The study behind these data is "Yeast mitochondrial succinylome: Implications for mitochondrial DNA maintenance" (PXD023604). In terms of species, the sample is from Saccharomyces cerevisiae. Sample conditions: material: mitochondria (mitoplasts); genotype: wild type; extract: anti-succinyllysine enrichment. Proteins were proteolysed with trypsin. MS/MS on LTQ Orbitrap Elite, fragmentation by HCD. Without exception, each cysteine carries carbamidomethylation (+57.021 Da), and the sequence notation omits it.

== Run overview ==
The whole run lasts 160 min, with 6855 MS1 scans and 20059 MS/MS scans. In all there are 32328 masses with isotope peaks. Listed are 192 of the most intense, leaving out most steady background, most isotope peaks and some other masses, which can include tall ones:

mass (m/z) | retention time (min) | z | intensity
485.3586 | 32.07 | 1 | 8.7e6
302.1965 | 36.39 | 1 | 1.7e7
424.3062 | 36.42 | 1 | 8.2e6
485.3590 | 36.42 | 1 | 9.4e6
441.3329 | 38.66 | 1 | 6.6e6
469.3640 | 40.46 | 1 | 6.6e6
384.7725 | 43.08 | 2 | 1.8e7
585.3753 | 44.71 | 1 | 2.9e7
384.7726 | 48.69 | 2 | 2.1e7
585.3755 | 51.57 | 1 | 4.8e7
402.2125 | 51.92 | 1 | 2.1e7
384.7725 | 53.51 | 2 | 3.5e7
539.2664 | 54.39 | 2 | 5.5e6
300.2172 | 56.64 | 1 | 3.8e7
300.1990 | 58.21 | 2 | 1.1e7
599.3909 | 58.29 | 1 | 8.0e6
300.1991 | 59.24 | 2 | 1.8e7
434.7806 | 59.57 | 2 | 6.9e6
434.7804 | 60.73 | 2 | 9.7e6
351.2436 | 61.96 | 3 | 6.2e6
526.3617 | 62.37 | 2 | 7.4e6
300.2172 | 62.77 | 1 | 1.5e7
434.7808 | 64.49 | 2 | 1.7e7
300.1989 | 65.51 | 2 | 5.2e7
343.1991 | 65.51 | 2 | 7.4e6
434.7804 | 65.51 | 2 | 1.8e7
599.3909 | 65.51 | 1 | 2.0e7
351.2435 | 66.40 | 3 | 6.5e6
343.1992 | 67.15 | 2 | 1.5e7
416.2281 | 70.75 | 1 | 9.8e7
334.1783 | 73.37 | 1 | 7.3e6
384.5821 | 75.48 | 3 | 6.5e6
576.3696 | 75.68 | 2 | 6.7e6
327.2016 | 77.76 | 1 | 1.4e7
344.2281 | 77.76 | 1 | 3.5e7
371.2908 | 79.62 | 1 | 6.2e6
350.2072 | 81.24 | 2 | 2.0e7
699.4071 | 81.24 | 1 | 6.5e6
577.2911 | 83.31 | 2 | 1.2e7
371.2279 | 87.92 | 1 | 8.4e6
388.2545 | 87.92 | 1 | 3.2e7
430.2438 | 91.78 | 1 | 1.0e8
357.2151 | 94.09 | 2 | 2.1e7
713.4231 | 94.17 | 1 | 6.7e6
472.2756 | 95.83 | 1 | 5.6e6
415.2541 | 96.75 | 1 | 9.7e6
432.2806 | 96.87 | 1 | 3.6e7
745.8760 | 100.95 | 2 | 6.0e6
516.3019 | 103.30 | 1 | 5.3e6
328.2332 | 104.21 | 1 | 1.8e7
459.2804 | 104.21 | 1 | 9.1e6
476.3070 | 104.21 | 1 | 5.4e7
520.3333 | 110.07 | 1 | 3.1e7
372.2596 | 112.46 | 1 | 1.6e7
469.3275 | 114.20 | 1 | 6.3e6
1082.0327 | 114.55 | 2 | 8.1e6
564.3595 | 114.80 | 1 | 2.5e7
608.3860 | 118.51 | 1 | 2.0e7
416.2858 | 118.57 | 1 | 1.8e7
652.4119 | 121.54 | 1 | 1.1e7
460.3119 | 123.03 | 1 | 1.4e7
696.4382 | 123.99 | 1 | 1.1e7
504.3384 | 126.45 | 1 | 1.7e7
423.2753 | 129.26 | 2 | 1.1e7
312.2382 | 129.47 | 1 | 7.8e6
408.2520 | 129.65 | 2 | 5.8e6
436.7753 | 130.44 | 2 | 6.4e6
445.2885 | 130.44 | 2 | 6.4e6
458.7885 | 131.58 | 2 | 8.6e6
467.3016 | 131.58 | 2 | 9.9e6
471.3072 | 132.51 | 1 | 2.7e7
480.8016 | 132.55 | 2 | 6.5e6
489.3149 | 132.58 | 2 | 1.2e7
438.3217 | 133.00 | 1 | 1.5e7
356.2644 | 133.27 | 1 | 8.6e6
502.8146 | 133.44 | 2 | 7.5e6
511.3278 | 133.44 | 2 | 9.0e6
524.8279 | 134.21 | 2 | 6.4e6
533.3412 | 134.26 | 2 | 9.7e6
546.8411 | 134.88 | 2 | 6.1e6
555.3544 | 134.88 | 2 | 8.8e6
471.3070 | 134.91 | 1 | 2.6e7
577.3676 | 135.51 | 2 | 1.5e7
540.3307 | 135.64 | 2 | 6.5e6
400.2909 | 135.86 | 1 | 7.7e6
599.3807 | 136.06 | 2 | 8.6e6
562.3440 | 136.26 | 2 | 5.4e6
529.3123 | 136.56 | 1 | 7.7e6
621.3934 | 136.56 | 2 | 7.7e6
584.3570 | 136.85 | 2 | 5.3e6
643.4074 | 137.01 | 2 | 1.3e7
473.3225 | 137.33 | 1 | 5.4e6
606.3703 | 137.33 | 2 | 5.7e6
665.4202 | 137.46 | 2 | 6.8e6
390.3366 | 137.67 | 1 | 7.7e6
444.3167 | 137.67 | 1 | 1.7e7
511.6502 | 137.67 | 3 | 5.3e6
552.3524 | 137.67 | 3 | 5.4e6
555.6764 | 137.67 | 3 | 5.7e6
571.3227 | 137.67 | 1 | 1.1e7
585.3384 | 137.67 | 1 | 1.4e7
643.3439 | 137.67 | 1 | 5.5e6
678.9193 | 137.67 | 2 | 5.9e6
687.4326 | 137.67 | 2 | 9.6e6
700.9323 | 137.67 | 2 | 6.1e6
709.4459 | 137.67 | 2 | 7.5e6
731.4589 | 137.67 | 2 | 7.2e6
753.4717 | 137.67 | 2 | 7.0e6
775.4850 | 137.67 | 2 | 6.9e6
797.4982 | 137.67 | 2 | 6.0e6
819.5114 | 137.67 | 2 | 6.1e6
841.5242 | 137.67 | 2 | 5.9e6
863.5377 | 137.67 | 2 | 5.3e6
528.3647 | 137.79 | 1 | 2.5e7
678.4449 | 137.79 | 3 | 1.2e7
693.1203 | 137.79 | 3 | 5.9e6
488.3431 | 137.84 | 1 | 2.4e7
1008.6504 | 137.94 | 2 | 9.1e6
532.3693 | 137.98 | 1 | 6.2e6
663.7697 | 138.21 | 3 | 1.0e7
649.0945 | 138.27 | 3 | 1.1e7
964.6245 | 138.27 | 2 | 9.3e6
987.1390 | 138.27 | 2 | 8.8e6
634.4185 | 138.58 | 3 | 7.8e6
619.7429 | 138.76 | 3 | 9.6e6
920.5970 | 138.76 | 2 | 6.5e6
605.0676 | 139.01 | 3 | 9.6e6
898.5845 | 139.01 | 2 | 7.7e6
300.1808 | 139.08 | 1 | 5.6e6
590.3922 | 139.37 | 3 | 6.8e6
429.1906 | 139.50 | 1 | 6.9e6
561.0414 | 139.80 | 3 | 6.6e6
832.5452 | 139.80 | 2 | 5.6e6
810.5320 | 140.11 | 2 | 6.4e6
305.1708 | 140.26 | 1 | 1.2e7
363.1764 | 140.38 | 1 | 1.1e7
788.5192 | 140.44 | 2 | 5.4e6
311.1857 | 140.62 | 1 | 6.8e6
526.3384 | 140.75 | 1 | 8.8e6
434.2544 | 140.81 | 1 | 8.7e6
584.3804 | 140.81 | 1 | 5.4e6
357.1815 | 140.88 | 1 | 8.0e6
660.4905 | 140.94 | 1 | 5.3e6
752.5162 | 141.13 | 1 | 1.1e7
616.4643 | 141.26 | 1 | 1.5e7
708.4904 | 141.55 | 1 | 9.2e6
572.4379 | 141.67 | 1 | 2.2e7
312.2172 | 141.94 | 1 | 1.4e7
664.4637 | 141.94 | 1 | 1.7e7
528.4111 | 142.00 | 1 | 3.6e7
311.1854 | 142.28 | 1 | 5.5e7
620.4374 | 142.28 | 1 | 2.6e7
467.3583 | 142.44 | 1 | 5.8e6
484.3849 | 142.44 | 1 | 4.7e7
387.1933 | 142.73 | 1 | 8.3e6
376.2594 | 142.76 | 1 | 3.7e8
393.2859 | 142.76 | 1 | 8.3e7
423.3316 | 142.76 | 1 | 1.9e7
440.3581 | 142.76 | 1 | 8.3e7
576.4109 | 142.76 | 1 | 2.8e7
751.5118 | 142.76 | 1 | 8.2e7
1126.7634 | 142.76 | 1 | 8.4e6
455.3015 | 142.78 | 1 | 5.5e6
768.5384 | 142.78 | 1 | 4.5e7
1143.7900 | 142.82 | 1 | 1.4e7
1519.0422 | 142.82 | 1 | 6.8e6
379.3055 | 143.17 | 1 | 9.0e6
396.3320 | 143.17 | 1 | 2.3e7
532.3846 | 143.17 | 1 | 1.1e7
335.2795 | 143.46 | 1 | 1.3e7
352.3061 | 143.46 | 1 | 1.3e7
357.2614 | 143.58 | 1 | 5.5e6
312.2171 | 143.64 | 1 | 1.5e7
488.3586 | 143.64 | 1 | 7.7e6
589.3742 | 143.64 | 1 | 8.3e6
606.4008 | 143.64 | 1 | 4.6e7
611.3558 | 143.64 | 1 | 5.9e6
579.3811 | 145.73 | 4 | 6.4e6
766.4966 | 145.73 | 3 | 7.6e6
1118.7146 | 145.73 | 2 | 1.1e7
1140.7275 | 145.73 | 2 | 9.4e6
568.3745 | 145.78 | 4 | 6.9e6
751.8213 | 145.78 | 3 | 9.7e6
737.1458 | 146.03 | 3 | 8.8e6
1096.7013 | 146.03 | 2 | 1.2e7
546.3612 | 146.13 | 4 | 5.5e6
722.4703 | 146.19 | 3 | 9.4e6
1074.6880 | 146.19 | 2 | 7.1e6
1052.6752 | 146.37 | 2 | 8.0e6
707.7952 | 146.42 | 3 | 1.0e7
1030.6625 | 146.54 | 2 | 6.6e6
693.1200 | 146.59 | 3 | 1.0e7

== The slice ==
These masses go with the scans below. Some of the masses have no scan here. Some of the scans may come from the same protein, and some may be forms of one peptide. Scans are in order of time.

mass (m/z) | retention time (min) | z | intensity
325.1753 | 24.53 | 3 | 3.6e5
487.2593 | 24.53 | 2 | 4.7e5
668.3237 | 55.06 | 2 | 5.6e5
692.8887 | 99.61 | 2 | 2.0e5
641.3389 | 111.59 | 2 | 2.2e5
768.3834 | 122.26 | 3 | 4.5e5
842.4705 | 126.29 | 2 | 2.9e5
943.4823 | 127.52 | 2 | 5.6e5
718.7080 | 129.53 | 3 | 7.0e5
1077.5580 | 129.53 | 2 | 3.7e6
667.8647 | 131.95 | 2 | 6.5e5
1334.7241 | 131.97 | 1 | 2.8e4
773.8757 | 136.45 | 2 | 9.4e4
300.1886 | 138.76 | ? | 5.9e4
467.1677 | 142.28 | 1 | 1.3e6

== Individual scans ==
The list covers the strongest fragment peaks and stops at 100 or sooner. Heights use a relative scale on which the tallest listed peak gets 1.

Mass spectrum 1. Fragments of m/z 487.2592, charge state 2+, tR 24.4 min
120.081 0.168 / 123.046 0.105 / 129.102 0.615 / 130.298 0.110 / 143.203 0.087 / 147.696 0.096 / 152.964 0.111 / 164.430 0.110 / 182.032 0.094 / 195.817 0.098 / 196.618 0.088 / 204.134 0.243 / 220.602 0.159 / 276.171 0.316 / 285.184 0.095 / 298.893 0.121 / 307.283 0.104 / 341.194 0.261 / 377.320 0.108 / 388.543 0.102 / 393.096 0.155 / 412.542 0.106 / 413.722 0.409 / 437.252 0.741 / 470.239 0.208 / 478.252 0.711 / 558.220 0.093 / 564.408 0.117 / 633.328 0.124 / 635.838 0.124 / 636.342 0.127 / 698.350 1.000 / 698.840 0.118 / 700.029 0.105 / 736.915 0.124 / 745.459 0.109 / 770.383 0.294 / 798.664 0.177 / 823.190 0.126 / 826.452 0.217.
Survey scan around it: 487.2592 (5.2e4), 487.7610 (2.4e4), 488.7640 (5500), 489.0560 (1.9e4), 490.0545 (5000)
Potential peptides:
1. FKK(+100.02)EHGK (0.99)
From: Citrate synthase, mitochondrial (CIT1, P00890)
Ions assigned: 120.08 immonium F, 129.10 y1-18, 204.13 y2, 276.17 b2, 341.19 y3, 413.72 y6^2+, 470.24 y4, 478.25 precursor-18^2+, 633.33 b4, 698.35 y5, 770.38 b5, 826.45 y6

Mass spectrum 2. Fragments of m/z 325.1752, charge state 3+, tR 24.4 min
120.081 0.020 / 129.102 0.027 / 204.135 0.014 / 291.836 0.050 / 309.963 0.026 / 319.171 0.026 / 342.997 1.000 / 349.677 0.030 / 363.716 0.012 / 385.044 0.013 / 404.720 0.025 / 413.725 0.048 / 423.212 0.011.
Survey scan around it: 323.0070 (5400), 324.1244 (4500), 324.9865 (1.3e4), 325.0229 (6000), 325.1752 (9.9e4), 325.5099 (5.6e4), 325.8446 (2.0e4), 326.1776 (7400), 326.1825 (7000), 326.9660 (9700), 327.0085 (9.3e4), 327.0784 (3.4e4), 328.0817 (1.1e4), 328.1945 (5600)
Potential peptides:
1. FKK(+100.02)EHGK (0.80)
2. FK(+100.02)KEHGK (0.05)
The fragments leave the site open.
From: Citrate synthase, mitochondrial (CIT1, P00890)
Ions assigned (top candidate): 120.08 immonium F, 129.10 y1-18, 204.14 y2, 319.17 precursor-18^3+, 349.68 y5^2+, 404.72 y6-18^2+, 413.73 y6^2+

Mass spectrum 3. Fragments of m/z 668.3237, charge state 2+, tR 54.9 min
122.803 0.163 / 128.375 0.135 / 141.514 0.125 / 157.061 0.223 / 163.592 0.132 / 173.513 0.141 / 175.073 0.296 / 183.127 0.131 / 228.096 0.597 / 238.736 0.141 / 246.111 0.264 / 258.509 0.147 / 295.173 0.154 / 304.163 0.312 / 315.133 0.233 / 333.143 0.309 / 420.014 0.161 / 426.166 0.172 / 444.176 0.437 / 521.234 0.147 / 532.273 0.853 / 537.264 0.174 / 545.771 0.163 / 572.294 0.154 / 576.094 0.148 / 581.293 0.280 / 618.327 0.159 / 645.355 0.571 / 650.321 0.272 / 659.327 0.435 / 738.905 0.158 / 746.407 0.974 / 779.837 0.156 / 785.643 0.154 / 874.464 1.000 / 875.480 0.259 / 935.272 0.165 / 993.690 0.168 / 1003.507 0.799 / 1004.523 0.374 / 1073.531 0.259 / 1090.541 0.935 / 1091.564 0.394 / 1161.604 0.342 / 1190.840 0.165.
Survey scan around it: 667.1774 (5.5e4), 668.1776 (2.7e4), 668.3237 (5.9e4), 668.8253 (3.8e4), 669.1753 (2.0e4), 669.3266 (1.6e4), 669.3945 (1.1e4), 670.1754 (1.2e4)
Potential peptides:
1. SSASEQTLK(+100.02)ER (0.90)
From: Citrate synthase, mitochondrial (CIT1, P00890)
Ions assigned: 157.06 b2-18, 175.07 b2, 228.10 b3-18, 246.11 b3, 304.16 y2, 315.13 b4-18, 333.14 b4, 444.18 b5-18, 532.27 y3, 537.26 y8-17^2+, 545.77 y8^2+, 572.29 y9-18^2+, 581.29 y9^2+, 645.36 y4, 659.33 precursor-18^2+, 746.41 y5, 874.46 y6, 1003.51 y7, 1090.54 y8

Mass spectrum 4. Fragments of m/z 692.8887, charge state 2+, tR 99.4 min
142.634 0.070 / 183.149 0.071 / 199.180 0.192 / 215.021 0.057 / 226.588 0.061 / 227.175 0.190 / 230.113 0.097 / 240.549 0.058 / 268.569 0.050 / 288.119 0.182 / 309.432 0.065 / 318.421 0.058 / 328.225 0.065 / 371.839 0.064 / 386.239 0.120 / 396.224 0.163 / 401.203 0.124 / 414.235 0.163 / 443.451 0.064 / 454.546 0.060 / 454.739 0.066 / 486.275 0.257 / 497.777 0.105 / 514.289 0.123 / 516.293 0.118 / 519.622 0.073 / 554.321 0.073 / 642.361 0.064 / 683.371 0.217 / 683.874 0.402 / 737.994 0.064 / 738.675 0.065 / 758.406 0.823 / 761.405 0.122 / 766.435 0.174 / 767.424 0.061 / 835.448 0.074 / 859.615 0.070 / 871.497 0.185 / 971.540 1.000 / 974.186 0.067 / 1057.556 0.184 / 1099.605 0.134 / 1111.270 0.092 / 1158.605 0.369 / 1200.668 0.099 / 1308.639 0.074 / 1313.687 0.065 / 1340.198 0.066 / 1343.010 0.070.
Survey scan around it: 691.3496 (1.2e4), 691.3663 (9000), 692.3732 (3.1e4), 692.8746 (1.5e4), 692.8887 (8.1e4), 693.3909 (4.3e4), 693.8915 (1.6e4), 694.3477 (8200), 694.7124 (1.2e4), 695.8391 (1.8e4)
Potential peptides:
1. LLTGEIPTDAQVK (0.70)
From: Citrate synthase, mitochondrial (CIT1, P00890), if the peptide is right
Ions assigned: 199.18 a2, 227.18 b2, 288.12 int(TGE), 328.23 b3, 401.20 int(LTGE), 514.29 b5, 758.41 y7, 871.50 y8, 1057.56 y10, 1158.61 y11

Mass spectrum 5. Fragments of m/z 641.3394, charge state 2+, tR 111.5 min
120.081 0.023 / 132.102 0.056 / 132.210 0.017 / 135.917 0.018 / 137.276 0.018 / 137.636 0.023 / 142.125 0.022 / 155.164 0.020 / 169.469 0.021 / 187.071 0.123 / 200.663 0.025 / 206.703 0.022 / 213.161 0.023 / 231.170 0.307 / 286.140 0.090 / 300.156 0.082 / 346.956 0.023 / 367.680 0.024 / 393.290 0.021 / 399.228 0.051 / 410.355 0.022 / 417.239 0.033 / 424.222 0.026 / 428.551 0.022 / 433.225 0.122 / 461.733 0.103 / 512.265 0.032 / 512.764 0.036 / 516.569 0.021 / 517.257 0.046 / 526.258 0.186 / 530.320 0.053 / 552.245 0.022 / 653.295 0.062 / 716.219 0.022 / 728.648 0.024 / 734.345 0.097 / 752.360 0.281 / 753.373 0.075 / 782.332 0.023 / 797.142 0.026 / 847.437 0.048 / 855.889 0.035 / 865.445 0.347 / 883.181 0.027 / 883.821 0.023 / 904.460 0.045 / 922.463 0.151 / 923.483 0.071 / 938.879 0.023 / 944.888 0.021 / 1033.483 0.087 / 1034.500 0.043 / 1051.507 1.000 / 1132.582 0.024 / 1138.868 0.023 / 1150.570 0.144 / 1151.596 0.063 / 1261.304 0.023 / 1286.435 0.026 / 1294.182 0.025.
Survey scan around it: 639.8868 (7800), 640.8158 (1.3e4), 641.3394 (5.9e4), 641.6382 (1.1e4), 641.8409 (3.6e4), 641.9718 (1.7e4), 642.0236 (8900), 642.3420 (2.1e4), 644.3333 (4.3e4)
Potential peptides:
1. EHGK(+100.02)TVIGEVL (0.90)
From: Citrate synthase, mitochondrial (CIT1, P00890)
Ions assigned: 132.10 y1, 187.07 int(GE), 213.16 y2-18, 231.17 y2, 286.14 int(GK(+100.02)), 300.16 int(IGE), 367.68 b6-18^2+, 399.23 y4-18, 417.24 y4, 424.22 b7-18^2+, 433.23 b7^2+, 461.73 b8^2+, 517.26 b9-18^2+, 526.26 b9^2+, 530.32 y5, 552.25 b4, 653.30 b5, 734.35 b6-18, 752.36 b6, 847.44 b7-18, 865.45 b7, 904.46 b8-18, 922.46 b8, 1051.51 b9, 1150.57 b10

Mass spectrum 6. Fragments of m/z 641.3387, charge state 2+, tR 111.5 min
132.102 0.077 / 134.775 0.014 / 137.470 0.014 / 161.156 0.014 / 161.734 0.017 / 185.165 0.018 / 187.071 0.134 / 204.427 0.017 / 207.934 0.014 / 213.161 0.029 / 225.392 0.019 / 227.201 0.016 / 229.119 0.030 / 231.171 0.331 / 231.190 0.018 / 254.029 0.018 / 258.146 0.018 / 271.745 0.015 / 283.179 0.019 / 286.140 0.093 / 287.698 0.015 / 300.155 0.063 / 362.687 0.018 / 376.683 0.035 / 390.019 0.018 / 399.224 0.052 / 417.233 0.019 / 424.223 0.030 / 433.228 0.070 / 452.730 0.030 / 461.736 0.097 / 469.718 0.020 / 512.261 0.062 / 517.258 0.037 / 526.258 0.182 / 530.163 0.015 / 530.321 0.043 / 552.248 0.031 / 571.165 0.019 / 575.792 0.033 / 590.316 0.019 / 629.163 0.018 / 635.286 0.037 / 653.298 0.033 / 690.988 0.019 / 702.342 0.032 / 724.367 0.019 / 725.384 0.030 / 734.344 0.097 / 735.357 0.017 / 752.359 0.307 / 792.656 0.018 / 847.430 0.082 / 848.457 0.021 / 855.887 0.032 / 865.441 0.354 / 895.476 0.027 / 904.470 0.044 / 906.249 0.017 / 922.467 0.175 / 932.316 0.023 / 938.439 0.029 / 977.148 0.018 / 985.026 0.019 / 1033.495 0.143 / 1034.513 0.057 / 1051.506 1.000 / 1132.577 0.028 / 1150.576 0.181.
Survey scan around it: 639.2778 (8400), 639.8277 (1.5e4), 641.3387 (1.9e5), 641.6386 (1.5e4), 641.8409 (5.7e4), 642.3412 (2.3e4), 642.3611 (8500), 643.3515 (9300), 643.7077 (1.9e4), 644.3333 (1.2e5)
The same precursor as scan 5 and at about the same time. The peaks in common include scan 5's b8^2+, b9, b9^2+, b10, y1, y2, y4 and y5.
Potential peptides:
1. EHGK(+100.02)TVIGEVL (0.90)
From: Citrate synthase, mitochondrial (CIT1, P00890)
Ions assigned: 132.10 y1, 187.07 int(GE), 213.16 y2-18, 229.12 int(EV), 231.17 y2, 258.15 int(GK(+100.02)-28), 286.14 int(GK(+100.02)), 300.16 int(IGE), 376.68 b6^2+, 399.22 y4-18, 417.23 y4, 424.22 b7-18^2+, 433.23 b7^2+, 452.73 b8-18^2+, 461.74 b8^2+, 517.26 b9-18^2+, 526.26 b9^2+, 530.32 y5, 552.25 b4, 575.79 b10^2+, 635.29 b5-18, 653.30 b5, 724.37 a6, 734.34 b6-18, 752.36 b6, 847.43 b7-18, 865.44 b7, 922.47 b8, 1033.50 b9-18, 1051.51 b9, 1132.58 b10-18, 1150.58 b10

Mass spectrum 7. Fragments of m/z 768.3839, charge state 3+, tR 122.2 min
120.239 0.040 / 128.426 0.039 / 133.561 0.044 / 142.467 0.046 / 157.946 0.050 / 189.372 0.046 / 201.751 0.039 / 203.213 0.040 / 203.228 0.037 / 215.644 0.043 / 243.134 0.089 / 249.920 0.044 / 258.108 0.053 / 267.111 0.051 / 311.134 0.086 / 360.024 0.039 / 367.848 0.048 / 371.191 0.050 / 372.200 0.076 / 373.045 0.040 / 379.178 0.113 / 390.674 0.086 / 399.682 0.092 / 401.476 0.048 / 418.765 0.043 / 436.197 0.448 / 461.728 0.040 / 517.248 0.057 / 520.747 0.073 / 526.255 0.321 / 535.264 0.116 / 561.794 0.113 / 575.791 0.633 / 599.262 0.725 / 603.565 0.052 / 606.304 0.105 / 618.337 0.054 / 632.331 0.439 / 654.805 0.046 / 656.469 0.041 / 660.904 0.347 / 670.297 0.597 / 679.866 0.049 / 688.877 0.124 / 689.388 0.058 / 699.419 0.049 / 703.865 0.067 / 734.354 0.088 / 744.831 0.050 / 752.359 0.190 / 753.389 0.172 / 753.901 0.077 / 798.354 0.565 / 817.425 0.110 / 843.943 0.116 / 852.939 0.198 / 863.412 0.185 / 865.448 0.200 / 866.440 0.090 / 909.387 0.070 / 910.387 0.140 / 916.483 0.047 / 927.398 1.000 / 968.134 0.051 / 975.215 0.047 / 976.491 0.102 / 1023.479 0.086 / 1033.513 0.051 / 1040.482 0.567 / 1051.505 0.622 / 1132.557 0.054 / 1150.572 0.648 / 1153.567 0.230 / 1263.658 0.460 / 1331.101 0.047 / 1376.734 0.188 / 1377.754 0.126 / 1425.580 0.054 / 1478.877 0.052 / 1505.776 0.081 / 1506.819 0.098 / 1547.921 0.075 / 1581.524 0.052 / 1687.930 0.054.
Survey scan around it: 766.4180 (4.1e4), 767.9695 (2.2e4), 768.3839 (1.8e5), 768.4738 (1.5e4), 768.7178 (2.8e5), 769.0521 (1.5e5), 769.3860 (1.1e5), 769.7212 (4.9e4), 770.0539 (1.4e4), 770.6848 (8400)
Compared with scan 5, the neutral mass is about 1021.47 Da heavier. The peaks in common include scan 5's b6, b7, b8^2+, b9, b9^2+ and b10. Moved by the same mass: that scan's y1 to 1153.57 (y10 here).
Potential peptides:
1. EHGK(+100.02)TVIGEVLLEQAYGGM(+15.99)R (0.99)
From: Citrate synthase, mitochondrial (CIT1, P00890)
Ions assigned: 243.13 int(LE), 258.11 int(EQ), 267.11 b2, 371.19 int(LEQ), 372.20 y4-64, 379.18 y3, 399.68 y7^2+, 436.20 y4, 461.73 b8^2+, 517.25 b9-18^2+, 520.75 y9^2+, 526.26 b9^2+, 535.26 y5-64, 575.79 b10^2+, 599.26 y5, 606.30 y6-64, 632.33 b11^2+, 670.30 y6, 679.87 b12-18^2+, 688.88 b12^2+, 734.35 b6-18, 752.36 b6, 753.39 b13^2+, 798.35 y7, 817.43 b14^2+, 843.94 b15-18^2+, 852.94 b15^2+, 865.45 b7, 909.39 y8-18, 927.40 y8, 976.49 y9-64, 1040.48 y9, 1051.51 b9, 1132.56 b10-18, 1150.57 b10, 1153.57 y10, 1263.66 b11, 1376.73 b12, 1505.78 b13

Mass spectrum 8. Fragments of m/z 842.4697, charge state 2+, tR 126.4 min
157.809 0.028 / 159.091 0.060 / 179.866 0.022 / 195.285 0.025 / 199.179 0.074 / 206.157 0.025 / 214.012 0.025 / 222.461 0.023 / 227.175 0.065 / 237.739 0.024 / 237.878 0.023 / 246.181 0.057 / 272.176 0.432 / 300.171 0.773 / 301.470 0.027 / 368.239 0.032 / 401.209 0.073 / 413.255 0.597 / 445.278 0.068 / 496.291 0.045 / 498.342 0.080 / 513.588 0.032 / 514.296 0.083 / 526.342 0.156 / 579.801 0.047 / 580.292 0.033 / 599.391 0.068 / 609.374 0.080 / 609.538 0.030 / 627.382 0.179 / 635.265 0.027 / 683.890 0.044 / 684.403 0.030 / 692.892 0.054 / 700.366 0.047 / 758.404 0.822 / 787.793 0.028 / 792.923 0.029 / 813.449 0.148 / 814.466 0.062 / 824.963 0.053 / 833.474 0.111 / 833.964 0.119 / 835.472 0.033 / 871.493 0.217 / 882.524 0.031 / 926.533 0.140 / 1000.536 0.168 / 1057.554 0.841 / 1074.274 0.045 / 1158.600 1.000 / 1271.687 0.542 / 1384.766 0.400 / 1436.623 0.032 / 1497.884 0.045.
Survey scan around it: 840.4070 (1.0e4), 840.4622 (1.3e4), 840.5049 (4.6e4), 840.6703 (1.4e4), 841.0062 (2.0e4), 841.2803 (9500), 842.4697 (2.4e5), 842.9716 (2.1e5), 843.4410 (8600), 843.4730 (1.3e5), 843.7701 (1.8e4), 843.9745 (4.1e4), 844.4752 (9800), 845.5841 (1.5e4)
Potential peptides:
1. WLLLTGEIPTDAQVK (0.99)
From: Citrate synthase, mitochondrial (CIT1, P00890)
Ions assigned: 159.09 immonium W, 199.18 int(LL-28), 227.18 int(LL), 246.18 y2, 272.18 a2, 300.17 b2, 413.26 b3, 445.28 y4, 498.34 a4, 526.34 b4, 579.80 y11^2+, 599.39 a5, 609.37 b5-18, 627.38 b5, 683.89 y13-18^2+, 684.40 b6, 692.89 y13^2+, 758.40 y7, 813.45 b7, 833.47 precursor-18^2+, 833.96 precursor-17^2+, 871.49 y8, 926.53 b8, 1000.54 y9, 1057.55 y10, 1158.60 y11, 1271.69 y12, 1384.77 y13

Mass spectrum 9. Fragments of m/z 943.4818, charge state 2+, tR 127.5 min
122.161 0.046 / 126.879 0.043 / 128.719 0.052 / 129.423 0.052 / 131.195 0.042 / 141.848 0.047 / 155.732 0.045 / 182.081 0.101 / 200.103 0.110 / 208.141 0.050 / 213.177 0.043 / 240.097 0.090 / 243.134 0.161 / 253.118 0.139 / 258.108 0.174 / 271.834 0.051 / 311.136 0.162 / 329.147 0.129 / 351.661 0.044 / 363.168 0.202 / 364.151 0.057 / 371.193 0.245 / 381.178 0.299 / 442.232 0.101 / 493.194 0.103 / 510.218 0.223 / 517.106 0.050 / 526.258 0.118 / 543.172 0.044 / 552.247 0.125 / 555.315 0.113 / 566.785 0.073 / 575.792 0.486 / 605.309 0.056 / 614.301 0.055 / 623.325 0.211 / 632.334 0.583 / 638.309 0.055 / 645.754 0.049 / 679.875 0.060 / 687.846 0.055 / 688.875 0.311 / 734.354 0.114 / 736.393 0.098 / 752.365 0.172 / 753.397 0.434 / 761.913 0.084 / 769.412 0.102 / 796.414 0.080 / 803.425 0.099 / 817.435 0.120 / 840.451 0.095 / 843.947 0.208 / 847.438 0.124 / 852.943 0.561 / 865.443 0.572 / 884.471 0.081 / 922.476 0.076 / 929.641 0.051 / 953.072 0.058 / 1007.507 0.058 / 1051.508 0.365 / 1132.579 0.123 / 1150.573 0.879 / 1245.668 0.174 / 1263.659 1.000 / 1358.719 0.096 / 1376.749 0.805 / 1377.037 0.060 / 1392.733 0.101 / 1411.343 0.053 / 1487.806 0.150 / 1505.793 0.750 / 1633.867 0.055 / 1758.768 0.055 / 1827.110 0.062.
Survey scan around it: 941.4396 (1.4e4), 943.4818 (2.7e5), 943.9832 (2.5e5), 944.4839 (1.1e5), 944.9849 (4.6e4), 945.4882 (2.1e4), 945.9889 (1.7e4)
Relative to scan 5, the neutral mass is about 604.28 Da heavier. Shared peaks include that scan's b4, b6, b7, b8, b9, b9^2+ and b10. Moved by the same mass: that scan's y1 to 736.39 (y6 here).
Potential peptides:
1. EHGK(+100.02)TVIGEVLLEQAY (0.90)
From: Citrate synthase, mitochondrial (CIT1, P00890)
Ions assigned: 182.08 y1, 200.10 int(QA), 240.10 int(EQ-18), 243.13 int(LE), 253.12 y2, 258.11 int(EQ), 311.14 int(EQA-18), 329.15 int(EQA), 363.17 y3-18, 364.15 y3-17, 371.19 int(LEQ), 381.18 y3, 442.23 int(LEQA), 493.19 y4-17, 510.22 y4, 526.26 b9^2+, 552.25 b4, 566.79 b10-18^2+, 575.79 b10^2+, 623.33 b11-18^2+, 632.33 b11^2+, 679.88 b12-18^2+, 688.88 b12^2+, 734.35 b6-18, 736.39 y6, 752.37 b6, 753.40 b13^2+, 817.44 b14^2+, 843.95 b15-18^2+, 847.44 b7-18, 852.94 b15^2+, 865.44 b7, 922.48 b8, 1051.51 b9, 1132.58 b10-18, 1150.57 b10, 1245.67 b11-18, 1263.66 b11, 1358.72 b12-18, 1376.75 b12, 1505.79 b13, 1633.87 b14

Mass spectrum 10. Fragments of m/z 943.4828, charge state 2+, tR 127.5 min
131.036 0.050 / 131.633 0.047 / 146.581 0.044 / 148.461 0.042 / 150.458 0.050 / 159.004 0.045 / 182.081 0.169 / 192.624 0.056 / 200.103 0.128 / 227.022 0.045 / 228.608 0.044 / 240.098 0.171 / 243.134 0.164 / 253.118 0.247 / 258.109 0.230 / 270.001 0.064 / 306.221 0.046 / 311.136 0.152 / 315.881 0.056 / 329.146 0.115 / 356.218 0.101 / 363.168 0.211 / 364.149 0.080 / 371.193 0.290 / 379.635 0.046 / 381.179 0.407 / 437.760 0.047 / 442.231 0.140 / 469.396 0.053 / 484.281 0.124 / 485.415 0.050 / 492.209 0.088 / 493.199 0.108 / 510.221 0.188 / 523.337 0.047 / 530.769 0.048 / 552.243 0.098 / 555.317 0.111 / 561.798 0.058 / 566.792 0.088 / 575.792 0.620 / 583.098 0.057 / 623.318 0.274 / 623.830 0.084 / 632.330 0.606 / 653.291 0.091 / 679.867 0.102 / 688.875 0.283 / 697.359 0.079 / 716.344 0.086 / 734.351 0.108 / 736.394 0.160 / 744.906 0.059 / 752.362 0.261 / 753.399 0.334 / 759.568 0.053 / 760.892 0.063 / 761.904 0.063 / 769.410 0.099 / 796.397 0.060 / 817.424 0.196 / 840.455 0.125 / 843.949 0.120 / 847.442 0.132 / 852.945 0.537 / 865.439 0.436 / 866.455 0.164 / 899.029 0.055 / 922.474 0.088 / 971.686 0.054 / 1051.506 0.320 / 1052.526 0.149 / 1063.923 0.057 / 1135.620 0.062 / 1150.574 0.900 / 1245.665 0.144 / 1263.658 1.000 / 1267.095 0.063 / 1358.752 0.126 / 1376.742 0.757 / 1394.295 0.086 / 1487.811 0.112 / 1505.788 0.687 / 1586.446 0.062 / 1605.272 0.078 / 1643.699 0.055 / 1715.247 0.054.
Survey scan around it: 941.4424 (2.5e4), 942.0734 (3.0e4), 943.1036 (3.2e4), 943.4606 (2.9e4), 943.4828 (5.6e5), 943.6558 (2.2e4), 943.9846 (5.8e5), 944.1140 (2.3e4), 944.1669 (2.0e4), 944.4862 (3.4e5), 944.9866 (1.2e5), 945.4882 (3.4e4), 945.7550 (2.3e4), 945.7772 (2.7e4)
The same precursor as scan 9 and at about the same time. Recurring here: scan 9's b13^2+, b14^2+, b15^2+, y1, y2, y3, y4 and y6.
Potential peptides:
1. EHGK(+100.02)TVIGEVLLEQAY (0.90)
From: Citrate synthase, mitochondrial (CIT1, P00890)
Ions assigned: 182.08 y1, 200.10 int(QA), 240.10 int(EQ-18), 243.13 int(LE), 253.12 y2, 258.11 int(EQ), 311.14 int(EQA-18), 329.15 int(EQA), 356.22 int(LLE), 363.17 y3-18, 364.15 y3-17, 371.19 int(LEQ), 381.18 y3, 442.23 int(LEQA), 484.28 int(LLEQ), 492.21 y4-18, 493.20 y4-17, 510.22 y4, 552.24 b4, 566.79 b10-18^2+, 575.79 b10^2+, 632.33 b11^2+, 653.29 b5, 679.87 b12-18^2+, 688.88 b12^2+, 734.35 b6-18, 736.39 y6, 752.36 b6, 753.40 b13^2+, 817.42 b14^2+, 843.95 b15-18^2+, 847.44 b7-18, 852.95 b15^2+, 865.44 b7, 922.47 b8, 1051.51 b9, 1150.57 b10, 1245.67 b11-18, 1263.66 b11, 1376.74 b12, 1505.79 b13

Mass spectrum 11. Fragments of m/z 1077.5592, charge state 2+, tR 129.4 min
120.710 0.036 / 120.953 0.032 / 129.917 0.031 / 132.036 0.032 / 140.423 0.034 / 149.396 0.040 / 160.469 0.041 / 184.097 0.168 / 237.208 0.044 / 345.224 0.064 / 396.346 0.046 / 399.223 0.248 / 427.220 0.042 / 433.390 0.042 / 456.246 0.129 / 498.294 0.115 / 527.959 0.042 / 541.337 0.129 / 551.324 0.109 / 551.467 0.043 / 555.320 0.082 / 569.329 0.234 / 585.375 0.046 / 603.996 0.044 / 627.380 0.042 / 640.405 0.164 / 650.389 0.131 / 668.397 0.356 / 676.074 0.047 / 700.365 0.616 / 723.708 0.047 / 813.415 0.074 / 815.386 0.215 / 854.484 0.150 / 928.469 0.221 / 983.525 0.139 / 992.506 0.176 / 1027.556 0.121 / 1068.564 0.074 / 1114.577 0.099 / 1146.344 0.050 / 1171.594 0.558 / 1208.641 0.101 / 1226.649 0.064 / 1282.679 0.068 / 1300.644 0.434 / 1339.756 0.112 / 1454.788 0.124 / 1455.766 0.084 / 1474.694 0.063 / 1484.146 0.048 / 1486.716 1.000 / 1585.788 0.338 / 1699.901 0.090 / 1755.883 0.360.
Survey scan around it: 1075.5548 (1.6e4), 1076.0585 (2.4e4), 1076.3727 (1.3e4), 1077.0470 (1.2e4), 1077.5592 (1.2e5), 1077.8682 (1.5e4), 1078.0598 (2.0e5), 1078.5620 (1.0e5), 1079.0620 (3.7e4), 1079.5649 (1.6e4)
Potential peptides:
1. GIK(+100.02)GLVWEGSVLDPEEGIR (0.99)
From: Citrate synthase, mitochondrial (CIT1, P00890)
Ions assigned: 345.22 y3, 399.22 b3, 456.25 b4, 498.29 int(K(+100.02)GLV), 541.34 a5, 551.32 b5-18, 569.33 b5, 640.41 a6, 650.39 b6-18, 668.40 b6, 700.37 y6, 815.39 y7, 854.48 b7, 928.47 y8, 983.53 b8, 992.51 y17^2+, 1027.56 y9, 1068.56 precursor-18^2+, 1114.58 y10, 1171.59 y11, 1208.64 b11-18, 1226.65 b11, 1300.64 y12, 1486.72 y13, 1585.79 y14, 1755.88 y16

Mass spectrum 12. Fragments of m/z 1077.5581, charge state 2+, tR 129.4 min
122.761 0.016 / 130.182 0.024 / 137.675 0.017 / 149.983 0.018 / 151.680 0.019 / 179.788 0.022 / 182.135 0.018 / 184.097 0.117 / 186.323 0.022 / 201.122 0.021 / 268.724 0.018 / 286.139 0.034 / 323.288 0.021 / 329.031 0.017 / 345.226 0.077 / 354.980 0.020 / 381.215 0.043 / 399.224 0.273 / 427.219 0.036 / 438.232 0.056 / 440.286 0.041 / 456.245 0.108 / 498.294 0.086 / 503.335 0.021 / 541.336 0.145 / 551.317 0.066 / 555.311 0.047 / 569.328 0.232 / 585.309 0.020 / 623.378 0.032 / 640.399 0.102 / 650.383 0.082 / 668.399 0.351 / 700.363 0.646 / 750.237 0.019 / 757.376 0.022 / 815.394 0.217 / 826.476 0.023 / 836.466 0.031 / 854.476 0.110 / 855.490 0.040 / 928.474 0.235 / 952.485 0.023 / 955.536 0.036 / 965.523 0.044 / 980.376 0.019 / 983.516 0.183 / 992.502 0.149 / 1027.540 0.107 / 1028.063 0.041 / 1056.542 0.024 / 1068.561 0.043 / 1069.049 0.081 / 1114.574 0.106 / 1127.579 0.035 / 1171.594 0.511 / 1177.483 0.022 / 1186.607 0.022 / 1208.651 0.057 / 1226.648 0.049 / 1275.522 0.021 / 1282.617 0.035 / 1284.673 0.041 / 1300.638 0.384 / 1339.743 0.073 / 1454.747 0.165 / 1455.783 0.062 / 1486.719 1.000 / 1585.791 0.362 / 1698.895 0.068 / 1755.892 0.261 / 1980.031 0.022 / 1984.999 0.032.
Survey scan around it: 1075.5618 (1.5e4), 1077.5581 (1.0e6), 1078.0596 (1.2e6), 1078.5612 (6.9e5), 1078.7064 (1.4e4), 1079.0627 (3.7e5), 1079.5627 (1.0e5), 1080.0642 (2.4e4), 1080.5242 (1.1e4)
Same precursor as scan 11 and at about the same time. Shared peaks include that scan's y9, y10, y11, y12, y13, y14, y16 and y17^2+.
Potential peptides:
1. GIK(+100.02)GLVWEGSVLDPEEGIR (0.99)
From: Citrate synthase, mitochondrial (CIT1, P00890)
Ions assigned: 286.14 int(K(+100.02)G), 345.23 y3, 381.22 b3-18, 399.22 b3, 438.23 b4-18, 456.25 b4, 498.29 int(K(+100.02)GLV), 541.34 a5, 551.32 b5-18, 569.33 b5, 585.31 y5-18, 640.40 a6, 650.38 b6-18, 668.40 b6, 700.36 y6, 815.39 y7, 836.47 b7-18, 854.48 b7, 928.47 y8, 965.52 b8-18, 983.52 b8, 992.50 y17^2+, 1027.54 y9, 1068.56 precursor-18^2+, 1069.05 precursor-17^2+, 1114.57 y10, 1127.58 b10, 1171.59 y11, 1226.65 b11, 1282.62 y12-18, 1300.64 y12, 1339.74 b12, 1454.75 b13, 1486.72 y13, 1585.79 y14, 1698.90 y15, 1755.89 y16

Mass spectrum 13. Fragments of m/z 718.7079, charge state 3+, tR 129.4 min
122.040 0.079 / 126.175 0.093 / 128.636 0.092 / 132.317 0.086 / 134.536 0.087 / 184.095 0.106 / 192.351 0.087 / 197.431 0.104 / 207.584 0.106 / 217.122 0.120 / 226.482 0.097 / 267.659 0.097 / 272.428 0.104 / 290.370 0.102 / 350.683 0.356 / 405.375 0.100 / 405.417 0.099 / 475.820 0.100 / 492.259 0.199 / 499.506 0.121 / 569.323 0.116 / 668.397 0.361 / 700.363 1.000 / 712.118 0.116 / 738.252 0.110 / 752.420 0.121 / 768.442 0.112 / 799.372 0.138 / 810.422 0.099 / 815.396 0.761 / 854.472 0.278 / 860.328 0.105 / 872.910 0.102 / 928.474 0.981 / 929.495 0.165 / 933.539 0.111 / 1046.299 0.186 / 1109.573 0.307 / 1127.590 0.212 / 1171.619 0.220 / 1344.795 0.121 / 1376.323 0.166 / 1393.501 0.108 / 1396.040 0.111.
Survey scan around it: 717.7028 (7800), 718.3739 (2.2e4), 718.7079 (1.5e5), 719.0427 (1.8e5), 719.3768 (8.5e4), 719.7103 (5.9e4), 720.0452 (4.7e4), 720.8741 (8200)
Same neutral mass as scan 12, in a different charge state and at about the same time. Shared peaks include that scan's b5, b6, b7, b10, y6, y7, y8 and y11.
Potential peptides:
1. GIK(+100.02)GLVWEGSVLDPEEGIR (0.90)
From: Citrate synthase, mitochondrial (CIT1, P00890)
Ions assigned: 350.68 y6^2+, 492.26 b8^2+, 569.32 b5, 668.40 b6, 700.36 y6, 815.40 y7, 854.47 b7, 928.47 y8, 1109.57 b10-18, 1127.59 b10, 1171.62 y11

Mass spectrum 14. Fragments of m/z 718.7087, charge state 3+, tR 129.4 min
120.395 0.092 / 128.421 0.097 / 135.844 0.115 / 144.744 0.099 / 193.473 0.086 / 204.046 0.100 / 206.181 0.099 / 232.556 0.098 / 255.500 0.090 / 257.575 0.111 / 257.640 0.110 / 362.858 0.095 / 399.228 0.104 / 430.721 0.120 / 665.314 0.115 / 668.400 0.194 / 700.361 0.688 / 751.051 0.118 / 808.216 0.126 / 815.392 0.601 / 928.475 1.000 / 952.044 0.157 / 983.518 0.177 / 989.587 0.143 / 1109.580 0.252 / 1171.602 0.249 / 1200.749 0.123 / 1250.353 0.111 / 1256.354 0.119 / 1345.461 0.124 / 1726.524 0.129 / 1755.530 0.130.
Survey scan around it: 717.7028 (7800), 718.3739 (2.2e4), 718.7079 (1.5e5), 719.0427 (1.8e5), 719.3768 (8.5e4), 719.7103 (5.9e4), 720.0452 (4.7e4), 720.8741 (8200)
The same neutral mass as scan 11, in a different charge state and at about the same time. Shared peaks include that scan's b3, b6, b8, y6, y7, y8 and y11.
Potential peptides:
1. GIK(+100.02)GLVWEGSVLDPEEGIR (0.90)
From: Citrate synthase, mitochondrial (CIT1, P00890)
Ions assigned: 399.23 b3, 668.40 b6, 700.36 y6, 815.39 y7, 928.48 y8, 983.52 b8, 1109.58 b10-18, 1171.60 y11

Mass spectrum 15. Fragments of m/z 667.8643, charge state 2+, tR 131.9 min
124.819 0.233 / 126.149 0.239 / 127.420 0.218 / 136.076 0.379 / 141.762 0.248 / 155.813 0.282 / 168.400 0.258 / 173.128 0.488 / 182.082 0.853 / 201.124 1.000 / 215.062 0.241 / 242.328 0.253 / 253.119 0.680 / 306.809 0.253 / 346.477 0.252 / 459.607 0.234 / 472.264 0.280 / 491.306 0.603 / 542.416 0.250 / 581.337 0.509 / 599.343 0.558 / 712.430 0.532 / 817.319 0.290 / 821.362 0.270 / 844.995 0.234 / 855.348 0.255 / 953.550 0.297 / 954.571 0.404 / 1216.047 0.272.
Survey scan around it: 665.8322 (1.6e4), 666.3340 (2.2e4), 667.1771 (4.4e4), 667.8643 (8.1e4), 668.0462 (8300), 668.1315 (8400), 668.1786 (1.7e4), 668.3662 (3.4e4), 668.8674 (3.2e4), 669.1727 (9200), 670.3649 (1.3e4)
Compared with scan 9, this peptide measures about 551.24 Da lighter. Shared peaks include that scan's y1 and y2. Shifted by that mass: that scan's b6 to 201.12 (b2 here), b10 to 599.34 (b6 here), b11 to 712.43 (b7 here).
Potential peptides:
1. TVIGEVLLEQAY (0.90)
From: Citrate synthase, mitochondrial (CIT1, P00890)
Ions assigned: 136.08 immonium Y, 173.13 a2, 182.08 y1, 201.12 b2, 253.12 y2, 581.34 b6-18, 599.34 b6, 712.43 b7

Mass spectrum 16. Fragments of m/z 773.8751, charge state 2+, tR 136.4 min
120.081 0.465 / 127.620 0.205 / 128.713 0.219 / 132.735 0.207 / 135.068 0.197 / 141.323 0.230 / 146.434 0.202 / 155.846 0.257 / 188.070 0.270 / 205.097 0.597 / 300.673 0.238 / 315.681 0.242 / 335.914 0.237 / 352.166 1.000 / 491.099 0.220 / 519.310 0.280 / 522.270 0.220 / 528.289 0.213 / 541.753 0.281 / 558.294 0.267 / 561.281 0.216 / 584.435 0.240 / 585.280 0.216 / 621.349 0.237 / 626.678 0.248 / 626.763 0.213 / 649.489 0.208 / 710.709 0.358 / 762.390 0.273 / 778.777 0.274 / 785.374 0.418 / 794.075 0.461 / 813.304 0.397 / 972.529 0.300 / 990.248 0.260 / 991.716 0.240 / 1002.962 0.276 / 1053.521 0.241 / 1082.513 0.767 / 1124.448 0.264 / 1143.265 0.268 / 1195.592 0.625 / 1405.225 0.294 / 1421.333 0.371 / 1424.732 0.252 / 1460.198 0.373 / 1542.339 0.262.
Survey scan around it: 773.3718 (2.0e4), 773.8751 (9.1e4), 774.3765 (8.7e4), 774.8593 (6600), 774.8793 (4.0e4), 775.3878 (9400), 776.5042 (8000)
Potential peptides:
1. AEGSTEPLPEALFW (0.90)
From: Citrate synthase, mitochondrial (CIT1, P00890)
Ions assigned: 120.08 immonium F, 205.10 y1, 352.17 y2, 558.29 int(PEALF), 762.39 y6, 785.37 b8, 972.53 y8, 1082.51 b11, 1195.59 b12

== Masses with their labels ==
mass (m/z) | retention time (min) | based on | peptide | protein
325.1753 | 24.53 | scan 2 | FKK(+100.02)EHGK (site uncertain) | CIT1
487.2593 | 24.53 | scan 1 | FKK(+100.02)EHGK | CIT1
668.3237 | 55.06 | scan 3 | SSASEQTLK(+100.02)ER | CIT1
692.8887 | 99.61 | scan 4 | LLTGEIPTDAQVK (uncertain) | CIT1, if the peptide is right
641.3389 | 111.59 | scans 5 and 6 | EHGK(+100.02)TVIGEVL | CIT1
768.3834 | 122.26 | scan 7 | EHGK(+100.02)TVIGEVLLEQAYGGM(+15.99)R | CIT1
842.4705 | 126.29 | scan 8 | WLLLTGEIPTDAQVK | CIT1
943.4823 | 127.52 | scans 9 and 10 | EHGK(+100.02)TVIGEVLLEQAY | CIT1
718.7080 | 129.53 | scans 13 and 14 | GIK(+100.02)GLVWEGSVLDPEEGIR | CIT1
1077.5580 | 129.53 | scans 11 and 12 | GIK(+100.02)GLVWEGSVLDPEEGIR | CIT1
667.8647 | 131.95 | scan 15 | TVIGEVLLEQAY | CIT1
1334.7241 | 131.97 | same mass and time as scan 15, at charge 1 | TVIGEVLLEQAY | CIT1
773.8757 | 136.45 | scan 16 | AEGSTEPLPEALFW | CIT1
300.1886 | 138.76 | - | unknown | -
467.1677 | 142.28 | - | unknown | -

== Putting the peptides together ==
- Scans 1, 2, 3, 5, 6, 7, 8, 9, 10, 11, 12, 13, 14, 15 and 16: 9 peptides of Citrate synthase, mitochondrial (CIT1, P00890). These scans cover residues 38-48, 63-104 and 120-147 of its 479 residues. Scan 4 may belong here too.